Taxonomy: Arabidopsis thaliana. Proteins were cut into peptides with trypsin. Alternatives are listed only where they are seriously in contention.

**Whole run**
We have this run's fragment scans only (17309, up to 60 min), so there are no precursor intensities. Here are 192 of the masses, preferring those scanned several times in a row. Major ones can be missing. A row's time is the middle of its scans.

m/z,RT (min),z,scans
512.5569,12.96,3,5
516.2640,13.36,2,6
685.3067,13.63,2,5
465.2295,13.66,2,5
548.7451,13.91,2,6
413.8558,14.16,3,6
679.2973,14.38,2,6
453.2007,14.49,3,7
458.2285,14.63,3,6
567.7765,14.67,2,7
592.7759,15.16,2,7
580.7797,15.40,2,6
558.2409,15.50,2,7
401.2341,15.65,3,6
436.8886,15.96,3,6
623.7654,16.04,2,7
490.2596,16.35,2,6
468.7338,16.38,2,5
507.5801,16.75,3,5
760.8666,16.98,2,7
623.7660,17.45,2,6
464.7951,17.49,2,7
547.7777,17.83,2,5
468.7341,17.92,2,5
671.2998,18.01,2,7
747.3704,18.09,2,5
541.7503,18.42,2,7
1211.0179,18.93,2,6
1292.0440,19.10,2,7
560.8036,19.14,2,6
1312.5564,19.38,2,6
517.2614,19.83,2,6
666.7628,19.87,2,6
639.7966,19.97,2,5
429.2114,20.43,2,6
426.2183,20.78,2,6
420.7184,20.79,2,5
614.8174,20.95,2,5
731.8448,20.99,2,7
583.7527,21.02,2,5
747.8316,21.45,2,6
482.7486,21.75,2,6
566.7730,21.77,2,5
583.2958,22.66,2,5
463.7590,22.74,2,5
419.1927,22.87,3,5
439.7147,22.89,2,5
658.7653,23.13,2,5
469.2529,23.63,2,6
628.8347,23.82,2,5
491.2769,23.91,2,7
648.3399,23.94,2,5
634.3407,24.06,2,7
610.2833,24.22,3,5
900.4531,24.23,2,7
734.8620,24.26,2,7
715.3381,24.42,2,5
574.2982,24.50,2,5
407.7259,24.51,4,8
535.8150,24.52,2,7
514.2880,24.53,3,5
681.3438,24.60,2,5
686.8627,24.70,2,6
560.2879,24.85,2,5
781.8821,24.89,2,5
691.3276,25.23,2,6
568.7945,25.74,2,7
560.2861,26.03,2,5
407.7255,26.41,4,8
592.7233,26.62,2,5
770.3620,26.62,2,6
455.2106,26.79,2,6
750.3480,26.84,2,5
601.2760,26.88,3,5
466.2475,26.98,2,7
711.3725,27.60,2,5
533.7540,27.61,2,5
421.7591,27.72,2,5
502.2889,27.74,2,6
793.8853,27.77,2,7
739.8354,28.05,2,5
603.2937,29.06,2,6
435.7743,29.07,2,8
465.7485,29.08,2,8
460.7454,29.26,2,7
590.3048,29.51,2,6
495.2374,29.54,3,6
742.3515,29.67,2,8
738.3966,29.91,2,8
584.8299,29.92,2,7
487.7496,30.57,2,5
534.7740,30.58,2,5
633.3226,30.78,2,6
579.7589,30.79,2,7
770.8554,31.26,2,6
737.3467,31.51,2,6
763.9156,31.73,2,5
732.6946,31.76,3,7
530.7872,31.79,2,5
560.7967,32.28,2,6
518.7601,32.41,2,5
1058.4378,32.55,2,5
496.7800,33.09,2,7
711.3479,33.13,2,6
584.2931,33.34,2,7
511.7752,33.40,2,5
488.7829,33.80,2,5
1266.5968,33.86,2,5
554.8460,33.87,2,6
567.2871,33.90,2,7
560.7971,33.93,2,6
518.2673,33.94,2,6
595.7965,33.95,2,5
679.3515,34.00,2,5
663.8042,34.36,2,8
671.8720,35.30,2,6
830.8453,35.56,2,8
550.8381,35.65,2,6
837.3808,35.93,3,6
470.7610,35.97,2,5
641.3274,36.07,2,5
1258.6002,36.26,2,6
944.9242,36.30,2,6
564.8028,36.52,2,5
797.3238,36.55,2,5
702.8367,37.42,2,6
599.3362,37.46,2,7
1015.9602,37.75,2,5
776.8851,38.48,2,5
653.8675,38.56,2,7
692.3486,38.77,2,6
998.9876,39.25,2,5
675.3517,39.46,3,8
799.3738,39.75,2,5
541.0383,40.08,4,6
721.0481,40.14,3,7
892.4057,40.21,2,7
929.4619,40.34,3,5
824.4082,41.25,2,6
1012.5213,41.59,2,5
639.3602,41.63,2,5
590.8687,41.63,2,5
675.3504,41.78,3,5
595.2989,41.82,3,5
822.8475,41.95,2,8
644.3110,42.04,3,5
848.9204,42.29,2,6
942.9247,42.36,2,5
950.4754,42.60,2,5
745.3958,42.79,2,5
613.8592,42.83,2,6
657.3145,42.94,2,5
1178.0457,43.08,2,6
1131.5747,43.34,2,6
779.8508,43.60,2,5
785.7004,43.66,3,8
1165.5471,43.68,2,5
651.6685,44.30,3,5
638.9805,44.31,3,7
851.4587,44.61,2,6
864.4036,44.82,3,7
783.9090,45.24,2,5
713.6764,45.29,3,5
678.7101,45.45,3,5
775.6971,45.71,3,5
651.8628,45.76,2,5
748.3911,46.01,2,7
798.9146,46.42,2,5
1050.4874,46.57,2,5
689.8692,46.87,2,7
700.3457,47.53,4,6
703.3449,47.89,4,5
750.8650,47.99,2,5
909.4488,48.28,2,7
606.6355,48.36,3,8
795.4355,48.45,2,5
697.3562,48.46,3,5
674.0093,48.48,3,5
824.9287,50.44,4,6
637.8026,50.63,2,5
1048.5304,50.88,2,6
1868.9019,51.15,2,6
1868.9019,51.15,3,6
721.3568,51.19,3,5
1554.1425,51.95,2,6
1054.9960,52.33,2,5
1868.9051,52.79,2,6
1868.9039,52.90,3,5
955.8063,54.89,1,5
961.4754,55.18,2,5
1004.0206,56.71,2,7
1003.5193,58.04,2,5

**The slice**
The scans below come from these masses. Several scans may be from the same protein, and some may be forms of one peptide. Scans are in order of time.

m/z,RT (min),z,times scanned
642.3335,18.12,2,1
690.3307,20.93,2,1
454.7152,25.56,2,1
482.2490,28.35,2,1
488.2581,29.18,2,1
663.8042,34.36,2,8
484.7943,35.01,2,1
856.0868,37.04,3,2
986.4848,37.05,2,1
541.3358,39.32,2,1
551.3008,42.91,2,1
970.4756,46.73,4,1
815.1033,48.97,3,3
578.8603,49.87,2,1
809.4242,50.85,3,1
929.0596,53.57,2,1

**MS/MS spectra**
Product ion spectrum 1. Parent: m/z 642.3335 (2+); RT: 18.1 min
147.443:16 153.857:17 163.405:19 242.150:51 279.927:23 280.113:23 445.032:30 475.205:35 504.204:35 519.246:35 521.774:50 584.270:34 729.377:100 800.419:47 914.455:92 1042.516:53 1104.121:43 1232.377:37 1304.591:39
Best candidate: LQQNAPLEENK
Confidence in the match: 99%
Protein: hypothetical protein (At5g12120, A0A178U7T2)
Annotated peaks: 242.15 = b(2)+, 519.25 = y(4)+, 729.38 = y(6)+, 800.42 = y(7)+, 914.46 = y(8)+, 1042.52 = y(9)+

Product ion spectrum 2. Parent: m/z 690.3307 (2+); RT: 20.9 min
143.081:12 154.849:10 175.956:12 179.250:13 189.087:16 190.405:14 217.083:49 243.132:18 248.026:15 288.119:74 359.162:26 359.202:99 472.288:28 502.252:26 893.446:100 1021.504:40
Best candidate: SEAAQSNGYLPSR
Confidence in the match: 99%
Protein: hypothetical protein (At5g12120, A0A178U7T2)
Annotated peaks: 143.08 = AA internal, 189.09 = a(2)+, 217.08 = b(2)+, 288.12 = b(3)+, 359.20 = y(3)+, 472.29 = y(4)+, 502.25 = y(9)-H2O++, 893.45 = y(8)+, 1021.50 = y(9)+

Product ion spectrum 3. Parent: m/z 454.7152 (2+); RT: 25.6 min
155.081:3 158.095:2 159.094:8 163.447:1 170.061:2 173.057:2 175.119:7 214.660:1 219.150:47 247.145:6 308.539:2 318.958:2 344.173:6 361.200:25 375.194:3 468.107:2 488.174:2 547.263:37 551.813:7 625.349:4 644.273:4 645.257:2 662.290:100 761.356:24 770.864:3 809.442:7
Best candidate: FVDGEWR
Confidence in the match: 99%
Protein: Sucrose nonfermenting 4-like protein (SNF4, Q944A6)
Annotated peaks: 158.10 = y(1)-NH3+, 159.09 = imm(W), 173.06 = DG internal, 175.12 = y(1)+, 219.15 = a(2)+, 247.15 = b(2)+, 344.17 = y(2)-NH3+, 361.20 = y(2)+, 547.26 = y(4)+, 645.26 = y(5)-NH3+, 662.29 = y(5)+, 761.36 = y(6)+

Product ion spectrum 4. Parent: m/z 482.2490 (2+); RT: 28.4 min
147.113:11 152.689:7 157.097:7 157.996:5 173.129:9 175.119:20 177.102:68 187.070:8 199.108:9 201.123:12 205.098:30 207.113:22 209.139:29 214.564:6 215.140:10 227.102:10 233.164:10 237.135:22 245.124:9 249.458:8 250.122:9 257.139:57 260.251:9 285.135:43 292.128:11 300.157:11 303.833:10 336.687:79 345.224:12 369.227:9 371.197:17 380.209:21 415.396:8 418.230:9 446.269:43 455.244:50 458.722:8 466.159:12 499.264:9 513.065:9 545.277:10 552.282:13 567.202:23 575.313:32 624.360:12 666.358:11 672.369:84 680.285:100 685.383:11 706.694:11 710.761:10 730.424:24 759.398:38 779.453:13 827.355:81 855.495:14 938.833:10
Best candidate: GFSPETLGR
Confidence in the match: 99%
Protein: Sucrose nonfermenting 4-like protein (SNF4, Q944A6)
Annotated peaks: 175.12 = y(1)+, 177.10 = a(2)+, 205.10 = b(2)+, 292.13 = b(3)+, 336.69 = y(6)++, 345.22 = y(3)+, 371.20 = y(7)-H2O++, 380.21 = y(7)++, 446.27 = y(4)+, 575.31 = y(5)+, 672.37 = y(6)+, 759.40 = y(7)+

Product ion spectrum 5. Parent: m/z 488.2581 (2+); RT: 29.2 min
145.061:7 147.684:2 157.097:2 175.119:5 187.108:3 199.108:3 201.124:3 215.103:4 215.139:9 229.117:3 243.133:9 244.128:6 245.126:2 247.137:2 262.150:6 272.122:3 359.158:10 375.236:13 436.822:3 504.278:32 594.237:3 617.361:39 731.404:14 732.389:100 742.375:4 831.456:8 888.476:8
Best candidate: SGVDLELSR
Confidence in the match: 99%
Protein: Sucrose nonfermenting 4-like protein (SNF4, Q944A6)
Annotated peaks: 145.06 = b(2)+, 157.10 = GV internal, 175.12 = y(1)+, 187.11 = VD-CO internal, 201.12 = LS internal, 215.10 = VD internal, 215.14 = LE-CO internal, 229.12 = DL internal, 243.13 = LE internal, 244.13 = b(3)+, 245.13 = y(2)-NH3+, 262.15 = y(2)+, 272.12 = GVD internal, 359.16 = b(4)+, 375.24 = y(3)+, 504.28 = y(4)+, 617.36 = y(5)+, 732.39 = y(6)+, 831.46 = y(7)+, 888.48 = y(8)+

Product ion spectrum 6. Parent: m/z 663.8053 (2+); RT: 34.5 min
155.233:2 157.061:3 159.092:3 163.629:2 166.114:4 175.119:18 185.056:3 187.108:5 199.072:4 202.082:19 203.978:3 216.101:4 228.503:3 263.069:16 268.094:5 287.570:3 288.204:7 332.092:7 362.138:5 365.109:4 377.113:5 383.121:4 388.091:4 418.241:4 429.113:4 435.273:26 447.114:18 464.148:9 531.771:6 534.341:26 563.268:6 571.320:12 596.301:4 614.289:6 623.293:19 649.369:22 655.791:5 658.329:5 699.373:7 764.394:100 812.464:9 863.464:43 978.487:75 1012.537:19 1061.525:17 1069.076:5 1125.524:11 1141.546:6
Best candidate: SNM[Oxidation]DVDDVFLR
Confidence in the match: 99%
Protein: Sucrose nonfermenting 4-like protein (SNF4, Q944A6)
Annotated peaks: 175.12 = y(1)+, 185.06 = b(2)-NH3+, 202.08 = b(2)+, 263.07 = M[Oxidation]D internal, 288.20 = y(2)+, 332.09 = b(3)-NH3+, 362.14 = M[Oxidation]DV internal, 377.11 = NM[Oxidation]D internal, 435.27 = y(3)+, 447.11 = b(4)-NH3+, 464.15 = b(4)+, 534.34 = y(4)+, 563.27 = y(9)++, 649.37 = y(5)+, 764.39 = y(6)+, 863.46 = y(7)+, 978.49 = y(8)+, 1061.53 = y(9)-CH4SO+, 1125.52 = y(9)+

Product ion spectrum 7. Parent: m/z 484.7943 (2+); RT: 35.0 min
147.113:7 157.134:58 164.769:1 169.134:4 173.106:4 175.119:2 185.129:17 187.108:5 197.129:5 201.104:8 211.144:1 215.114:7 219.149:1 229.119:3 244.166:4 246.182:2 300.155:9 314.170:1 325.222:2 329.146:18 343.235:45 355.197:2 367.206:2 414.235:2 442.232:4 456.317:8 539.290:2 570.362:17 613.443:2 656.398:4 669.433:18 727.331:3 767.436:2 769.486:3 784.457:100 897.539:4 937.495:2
Best candidate: ALDVNLPVK
Confidence in the match: 99%
Protein: Sucrose nonfermenting 4-like protein (SNF4, Q944A6)
Annotated peaks: 147.11 = y(1)+, 157.13 = a(2)+, 169.13 = PV-CO internal, 185.13 = b(2)+, 197.13 = PV internal, 211.14 = LP internal, 229.12 = LD internal, 246.18 = y(2)+, 300.16 = b(3)+, 325.22 = y(3)-H2O+, 329.15 = DVN internal, 343.24 = y(3)+, 442.23 = LDVN internal, 456.32 = y(4)+, 570.36 = y(5)+, 669.43 = y(6)+, 767.44 = y(7)-NH3+, 784.46 = y(7)+, 897.54 = y(8)+

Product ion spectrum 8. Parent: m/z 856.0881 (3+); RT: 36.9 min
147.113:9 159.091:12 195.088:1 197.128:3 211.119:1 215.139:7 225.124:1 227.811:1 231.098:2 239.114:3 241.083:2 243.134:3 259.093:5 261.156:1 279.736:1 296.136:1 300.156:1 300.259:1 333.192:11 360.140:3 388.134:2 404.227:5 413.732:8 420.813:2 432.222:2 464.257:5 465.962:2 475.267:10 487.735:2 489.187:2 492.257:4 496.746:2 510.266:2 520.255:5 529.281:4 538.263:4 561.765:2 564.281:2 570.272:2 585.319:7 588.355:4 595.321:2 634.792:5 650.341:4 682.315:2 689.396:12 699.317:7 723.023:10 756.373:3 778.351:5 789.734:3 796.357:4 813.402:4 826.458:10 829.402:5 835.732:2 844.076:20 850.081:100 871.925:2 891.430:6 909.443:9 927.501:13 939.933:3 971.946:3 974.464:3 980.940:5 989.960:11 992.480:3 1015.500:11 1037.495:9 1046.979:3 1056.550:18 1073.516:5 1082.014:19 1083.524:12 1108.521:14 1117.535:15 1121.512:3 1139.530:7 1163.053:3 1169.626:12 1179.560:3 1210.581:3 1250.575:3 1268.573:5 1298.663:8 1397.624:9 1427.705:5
Best candidate: ELGTHGSNLTEEELETHTIAAWK
Confidence in the match: 99%
Protein: Sucrose nonfermenting 4-like protein (SNF4, Q944A6)
Annotated peaks: 147.11 = y(1)+, 159.09 = imm(W), 195.09 = HG internal, 211.12 = TH-CO internal, 215.14 = a(2)+, 225.12 = b(2)-H2O+, 231.10 = TE internal, 239.11 = TH internal, 241.08 = EE-H2O internal, 243.13 = b(2)+, 259.09 = EE internal, 296.14 = GTH internal, 300.16 = b(3)+, 333.19 = y(2)+, 360.14 = TEE internal, 388.13 = EEE internal, 404.23 = y(3)+, 413.73 = y(7)++, 464.26 = y(8)++, 475.27 = y(4)+, 489.19 = TEEE internal, 496.75 = b(10)-H2O++, 510.27 = a(5)+, 520.26 = b(5)-H2O+, 538.26 = b(5)+, 561.77 = b(11)-NH3++, 570.27 = b(11)++, 585.32 = y(10)++, 588.36 = y(5)+, 634.79 = b(12)++, 682.32 = b(7)+, 689.40 = y(6)+, 699.32 = b(13)++, 756.37 = y(20)+++, 778.35 = b(8)-H2O+, 796.36 = b(8)+, 826.46 = y(7)+, 829.40 = y(14)++, 850.08 = prec-H2O+++, 891.43 = b(9)-H2O+, 909.44 = b(9)+, 927.50 = y(8)+, 980.94 = b(18)-H2O++, 989.96 = b(18)++, 992.48 = b(10)-H2O+, 1037.50 = b(19)-H2O++, 1056.55 = y(9)+, 1073.52 = b(20)-NH3++, 1082.01 = b(20)++, 1083.52 = y(19)++, 1108.52 = b(21)-H2O++, 1117.54 = b(21)++, 1121.51 = b(11)-H2O+, 1139.53 = b(11)+, 1169.63 = y(10)+, 1210.58 = b(22)++, 1250.58 = b(12)-H2O+, 1268.57 = b(12)+, 1298.66 = y(11)+, 1397.62 = b(13)+, 1427.71 = y(12)+

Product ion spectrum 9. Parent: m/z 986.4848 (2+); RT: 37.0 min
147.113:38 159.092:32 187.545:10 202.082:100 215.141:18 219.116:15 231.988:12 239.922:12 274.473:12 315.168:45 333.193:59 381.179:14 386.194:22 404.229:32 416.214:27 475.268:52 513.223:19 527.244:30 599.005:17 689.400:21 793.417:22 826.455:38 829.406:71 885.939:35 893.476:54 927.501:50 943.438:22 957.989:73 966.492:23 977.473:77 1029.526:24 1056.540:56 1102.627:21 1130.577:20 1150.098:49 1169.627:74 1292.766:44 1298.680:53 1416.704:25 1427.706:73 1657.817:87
Relative to scan 8, the neutral mass is about 594.29 Da lighter. Shared peaks include that scan's y(6)+, y(7)+, y(8)+, y(9)+, y(10)+, y(11)+, y(12)+ and y(14)++.
Best candidate: SNLTEEELETHTIAAWK
Confidence in the match: 99%
Protein: Sucrose nonfermenting 4-like protein (SNF4, Q944A6)
Annotated peaks: 147.11 = y(1)+, 159.09 = imm(W), 202.08 = b(2)+, 215.14 = LT internal, 315.17 = b(3)+, 333.19 = y(2)+, 404.23 = y(3)+, 416.21 = b(4)+, 475.27 = y(4)+, 527.24 = b(5)-H2O+, 689.40 = y(6)+, 826.46 = y(7)+, 829.41 = y(14)++, 885.94 = y(15)++, 927.50 = y(8)+, 977.47 = prec-H2O++, 1056.54 = y(9)+, 1169.63 = y(10)+, 1298.68 = y(11)+, 1427.71 = y(12)+, 1657.82 = y(14)+

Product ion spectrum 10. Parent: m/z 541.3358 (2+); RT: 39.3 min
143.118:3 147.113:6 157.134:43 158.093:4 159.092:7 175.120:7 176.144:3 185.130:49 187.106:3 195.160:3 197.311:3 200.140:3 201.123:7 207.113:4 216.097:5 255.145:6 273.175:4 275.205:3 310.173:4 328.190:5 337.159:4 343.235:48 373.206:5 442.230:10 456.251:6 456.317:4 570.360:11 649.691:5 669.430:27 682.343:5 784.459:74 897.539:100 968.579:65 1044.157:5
Compared with scan 7, this peptide measures about 113.08 Da heavier. Recurring here: scan 7's y(1)+, y(3)+, y(4)+, y(5)+, y(6)+, y(7)+ and y(8)+.
Best candidate: IALDVNLPVK
Confidence in the match: 99%
Protein: Sucrose nonfermenting 4-like protein (SNF4, Q944A6)
Annotated peaks: 147.11 = y(1)+, 157.13 = a(2)+, 185.13 = b(2)+, 328.19 = LDV internal, 343.24 = y(3)+, 442.23 = LDVN internal, 456.32 = y(4)+, 570.36 = y(5)+, 669.43 = y(6)+, 784.46 = y(7)+, 897.54 = y(8)+, 968.58 = y(9)+

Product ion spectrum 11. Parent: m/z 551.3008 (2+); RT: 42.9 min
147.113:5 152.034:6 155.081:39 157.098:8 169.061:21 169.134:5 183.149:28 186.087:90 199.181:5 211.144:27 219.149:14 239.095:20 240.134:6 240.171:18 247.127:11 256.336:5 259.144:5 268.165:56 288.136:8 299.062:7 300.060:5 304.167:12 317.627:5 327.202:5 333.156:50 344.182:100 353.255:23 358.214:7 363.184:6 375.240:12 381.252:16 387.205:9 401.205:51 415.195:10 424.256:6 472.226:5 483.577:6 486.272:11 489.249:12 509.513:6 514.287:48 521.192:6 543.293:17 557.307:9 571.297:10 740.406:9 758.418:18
Best candidate: GQFVGVLGPLD
Confidence in the match: 99%
Protein: Sucrose nonfermenting 4-like protein (SNF4, Q944A6)
Annotated peaks: 155.08 = GP internal, 157.10 = VG internal, 169.06 = b(2)-NH3+, 183.15 = PL-CO internal, 186.09 = b(2)+, 211.14 = PL internal, 247.13 = y(2)+, 268.17 = LGP internal, 304.17 = FVG internal, 327.20 = GVLG internal, 333.16 = b(3)+, 344.18 = y(3)+, 381.25 = LGPL internal, 401.21 = y(4)+, 415.20 = b(4)-NH3+, 472.23 = b(5)-NH3+, 489.25 = b(5)+, 514.29 = y(5)+, 740.41 = b(8)-H2O+, 758.42 = b(8)+

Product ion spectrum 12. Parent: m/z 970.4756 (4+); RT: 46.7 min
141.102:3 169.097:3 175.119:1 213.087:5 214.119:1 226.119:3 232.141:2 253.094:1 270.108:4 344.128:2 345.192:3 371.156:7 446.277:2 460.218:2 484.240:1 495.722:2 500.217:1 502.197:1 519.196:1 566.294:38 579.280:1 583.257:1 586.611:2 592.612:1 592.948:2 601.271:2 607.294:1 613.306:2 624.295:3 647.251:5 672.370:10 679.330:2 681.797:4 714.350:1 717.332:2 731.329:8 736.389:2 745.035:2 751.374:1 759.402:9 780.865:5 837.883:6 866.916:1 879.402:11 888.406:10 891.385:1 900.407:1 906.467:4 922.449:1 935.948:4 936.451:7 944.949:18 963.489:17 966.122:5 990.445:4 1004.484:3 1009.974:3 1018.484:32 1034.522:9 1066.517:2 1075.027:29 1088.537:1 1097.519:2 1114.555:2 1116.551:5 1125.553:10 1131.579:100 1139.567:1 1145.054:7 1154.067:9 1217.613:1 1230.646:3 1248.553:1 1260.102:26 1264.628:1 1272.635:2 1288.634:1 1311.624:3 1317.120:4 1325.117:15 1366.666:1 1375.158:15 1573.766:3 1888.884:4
Best candidate: none found

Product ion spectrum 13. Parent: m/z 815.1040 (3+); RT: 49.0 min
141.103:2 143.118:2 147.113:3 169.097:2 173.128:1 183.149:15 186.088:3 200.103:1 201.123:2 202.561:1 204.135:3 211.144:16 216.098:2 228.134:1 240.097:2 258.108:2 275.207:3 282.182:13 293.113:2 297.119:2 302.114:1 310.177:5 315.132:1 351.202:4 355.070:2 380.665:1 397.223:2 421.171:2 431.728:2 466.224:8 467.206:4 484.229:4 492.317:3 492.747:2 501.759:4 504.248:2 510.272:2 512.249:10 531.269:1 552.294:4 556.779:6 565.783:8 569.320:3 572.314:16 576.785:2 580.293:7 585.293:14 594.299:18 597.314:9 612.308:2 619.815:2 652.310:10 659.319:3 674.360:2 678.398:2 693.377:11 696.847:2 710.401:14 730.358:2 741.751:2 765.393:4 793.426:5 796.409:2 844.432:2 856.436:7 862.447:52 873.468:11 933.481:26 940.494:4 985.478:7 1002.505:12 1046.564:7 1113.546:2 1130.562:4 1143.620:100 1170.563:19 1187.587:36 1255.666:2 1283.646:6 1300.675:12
Best candidate: QAFHILYEQGIPLAPLWDFGK
Confidence in the match: 99%
Protein: Sucrose nonfermenting 4-like protein (SNF4, Q944A6)
Annotated peaks: 141.10 = AP-CO internal, 147.11 = y(1)+, 169.10 = AP internal, 183.15 = IP-CO internal, 186.09 = QG internal, 200.10 = b(2)+, 204.14 = y(2)+, 211.14 = IP internal, 240.10 = EQ-H2O internal, 258.11 = EQ internal, 282.18 = PLA internal, 293.11 = YE internal, 297.12 = EQG-H2O internal, 302.11 = WD internal, 315.13 = EQG internal, 351.20 = y(3)+, 397.22 = PLW internal, 421.17 = YEQ internal, 431.73 = y(7)++, 466.22 = y(4)+, 467.21 = b(4)-NH3+, 484.23 = b(4)+, 492.32 = PLAPL internal, 492.75 = b(8)-H2O++, 501.76 = b(8)++, 512.25 = PLWD internal, 556.78 = b(9)-H2O++, 565.78 = b(9)++, 569.32 = a(5)+, 572.31 = y(10)++, 580.29 = b(5)-NH3+, 585.29 = b(10)-H2O++, 594.30 = b(10)++, 597.31 = b(5)+, 652.31 = y(5)+, 659.32 = PLWDF internal, 678.40 = PLAPLW internal, 693.38 = b(6)-NH3+, 710.40 = b(6)+, 765.39 = y(6)+, 844.43 = y(7)-H2O+, 856.44 = b(7)-NH3+, 862.45 = y(7)+, 873.47 = b(7)+, 933.48 = y(8)+, 985.48 = b(8)-NH3+, 1002.51 = b(8)+, 1046.56 = y(9)+, 1113.55 = b(9)-NH3+, 1130.56 = b(9)+, 1143.62 = y(10)+, 1170.56 = b(10)-NH3+, 1187.59 = b(10)+, 1283.65 = b(11)-NH3+, 1300.68 = b(11)+

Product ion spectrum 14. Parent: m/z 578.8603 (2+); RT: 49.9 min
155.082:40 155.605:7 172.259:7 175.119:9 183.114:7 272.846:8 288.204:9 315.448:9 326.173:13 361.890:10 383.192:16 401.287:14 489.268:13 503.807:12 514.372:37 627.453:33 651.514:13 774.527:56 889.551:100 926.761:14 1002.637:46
Best candidate: GPLDFILILR
Confidence in the match: 99%
Protein: Sucrose nonfermenting 4-like protein (SNF4, Q944A6)
Annotated peaks: 155.08 = b(2)+, 175.12 = y(1)+, 288.20 = y(2)+, 326.17 = PLD internal, 383.19 = b(4)+, 401.29 = y(3)+, 489.27 = LDFI internal, 514.37 = y(4)+, 627.45 = y(5)+, 774.53 = y(6)+, 889.55 = y(7)+, 1002.64 = y(8)+

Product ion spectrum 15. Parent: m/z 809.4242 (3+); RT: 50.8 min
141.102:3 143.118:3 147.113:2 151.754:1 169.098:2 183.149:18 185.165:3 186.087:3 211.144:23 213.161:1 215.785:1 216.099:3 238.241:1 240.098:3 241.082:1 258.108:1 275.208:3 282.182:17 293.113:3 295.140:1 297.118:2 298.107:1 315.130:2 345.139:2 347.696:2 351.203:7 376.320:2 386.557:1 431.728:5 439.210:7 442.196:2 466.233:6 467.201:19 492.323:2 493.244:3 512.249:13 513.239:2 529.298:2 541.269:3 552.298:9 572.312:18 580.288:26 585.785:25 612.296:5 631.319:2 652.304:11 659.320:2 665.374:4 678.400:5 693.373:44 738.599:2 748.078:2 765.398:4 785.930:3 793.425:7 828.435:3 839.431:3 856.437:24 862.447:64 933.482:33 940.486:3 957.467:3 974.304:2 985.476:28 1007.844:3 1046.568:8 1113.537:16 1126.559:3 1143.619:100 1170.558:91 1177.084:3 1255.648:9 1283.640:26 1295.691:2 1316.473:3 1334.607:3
Relative to scan 13, the neutral mass is about 17.04 Da lighter. Shared peaks include that scan's y(5)+, y(6)+, y(7)+, y(7)++, y(8)+, y(9)+, y(10)+ and y(10)++. Moved by the same mass: that scan's b(4)+ to 467.20, b(5)+ to 580.29, b(6)+ to 693.37, b(7)+ to 856.44, b(8)+ to 985.48.
Best candidate: [Gln->pyro-Glu]-QAFHILYEQGIPLAPLWDFGK
Confidence in the match: 99%
Protein: Sucrose nonfermenting 4-like protein (SNF4, Q944A6)
Annotated peaks: 141.10 = AP-CO internal, 147.11 = y(1)+, 169.10 = AP internal, 183.15 = IP-CO internal, 186.09 = QG internal, 211.14 = IP internal, 240.10 = EQ-H2O internal, 258.11 = EQ internal, 282.18 = PLA internal, 293.11 = YE internal, 297.12 = EQG-H2O internal, 315.13 = EQG internal, 351.20 = y(3)+, 431.73 = y(7)++, 439.21 = a(4)+, 466.23 = y(4)+, 467.20 = b(4)+, 493.24 = b(8)++, 512.25 = PLWD internal, 572.31 = y(10)++, 580.29 = b(5)+, 585.79 = b(10)++, 652.30 = y(5)+, 659.32 = PLWDF internal, 665.37 = a(6)+, 678.40 = PLAPLW internal, 693.37 = b(6)+, 765.40 = y(6)+, 856.44 = b(7)+, 862.45 = y(7)+, 933.48 = y(8)+, 985.48 = b(8)+, 1046.57 = y(9)+, 1113.54 = b(9)+, 1143.62 = y(10)+, 1170.56 = b(10)+, 1255.65 = a(11)+, 1283.64 = b(11)+

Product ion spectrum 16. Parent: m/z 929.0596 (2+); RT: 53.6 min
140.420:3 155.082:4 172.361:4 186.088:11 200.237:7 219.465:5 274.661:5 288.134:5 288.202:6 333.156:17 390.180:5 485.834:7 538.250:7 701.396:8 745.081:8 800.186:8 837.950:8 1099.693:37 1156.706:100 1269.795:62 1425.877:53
Relative to scan 11, this peptide measures about 755.52 Da heavier. The peaks in common include that scan's b(2)+ and b(3)+. Shifted by that mass: that scan's y(3)+ to 1099.69 (y(9)+ here), y(4)+ to 1156.71 (y(10)+ here), y(5)+ to 1269.80 (y(11)+ here).
Best candidate: GQFVGVLGPLDFILILR
Confidence in the match: 90%
Protein: Sucrose nonfermenting 4-like protein (SNF4, Q944A6)
Annotated peaks: 155.08 = GP internal, 186.09 = b(2)+, 288.20 = y(2)+, 333.16 = b(3)+, 701.40 = b(7)+, 1099.69 = y(9)+, 1156.71 = y(10)+, 1269.80 = y(11)+, 1425.88 = y(13)+

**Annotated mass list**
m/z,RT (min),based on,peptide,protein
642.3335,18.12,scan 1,LQQNAPLEENK,hypothetical protein (A0A178U7T2)
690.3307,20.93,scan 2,SEAAQSNGYLPSR,hypothetical protein (A0A178U7T2)
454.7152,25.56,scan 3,FVDGEWR,SNF4
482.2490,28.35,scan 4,GFSPETLGR,SNF4
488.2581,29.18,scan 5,SGVDLELSR,SNF4
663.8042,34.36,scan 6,SNM[Oxidation]DVDDVFLR,SNF4
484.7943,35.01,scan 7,ALDVNLPVK,SNF4
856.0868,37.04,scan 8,ELGTHGSNLTEEELETHTIAAWK,SNF4
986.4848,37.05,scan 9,SNLTEEELETHTIAAWK,SNF4
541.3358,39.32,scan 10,IALDVNLPVK,SNF4
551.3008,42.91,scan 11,GQFVGVLGPLD,SNF4
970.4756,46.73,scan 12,no label,-
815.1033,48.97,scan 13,QAFHILYEQGIPLAPLWDFGK,SNF4
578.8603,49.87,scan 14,GPLDFILILR,SNF4
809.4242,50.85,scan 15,[Gln->pyro-Glu]-QAFHILYEQGIPLAPLWDFGK,SNF4
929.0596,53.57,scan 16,GQFVGVLGPLDFILILR,SNF4

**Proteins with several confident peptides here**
- Scans 1 and 2: 2 peptides of hypothetical protein (At5g12120, A0A178U7T2). These scans cover residues 346-356 and 440-452 of its 619 residues.
- Scans 3, 4, 5, 6, 7, 8, 9, 10, 11, 13, 14, 15 and 16: 12 peptides of Sucrose nonfermenting 4-like protein (SNF4, Q944A6). These scans cover residues 75-81, 110-129, 142-150 and 173-243 of its 487 residues.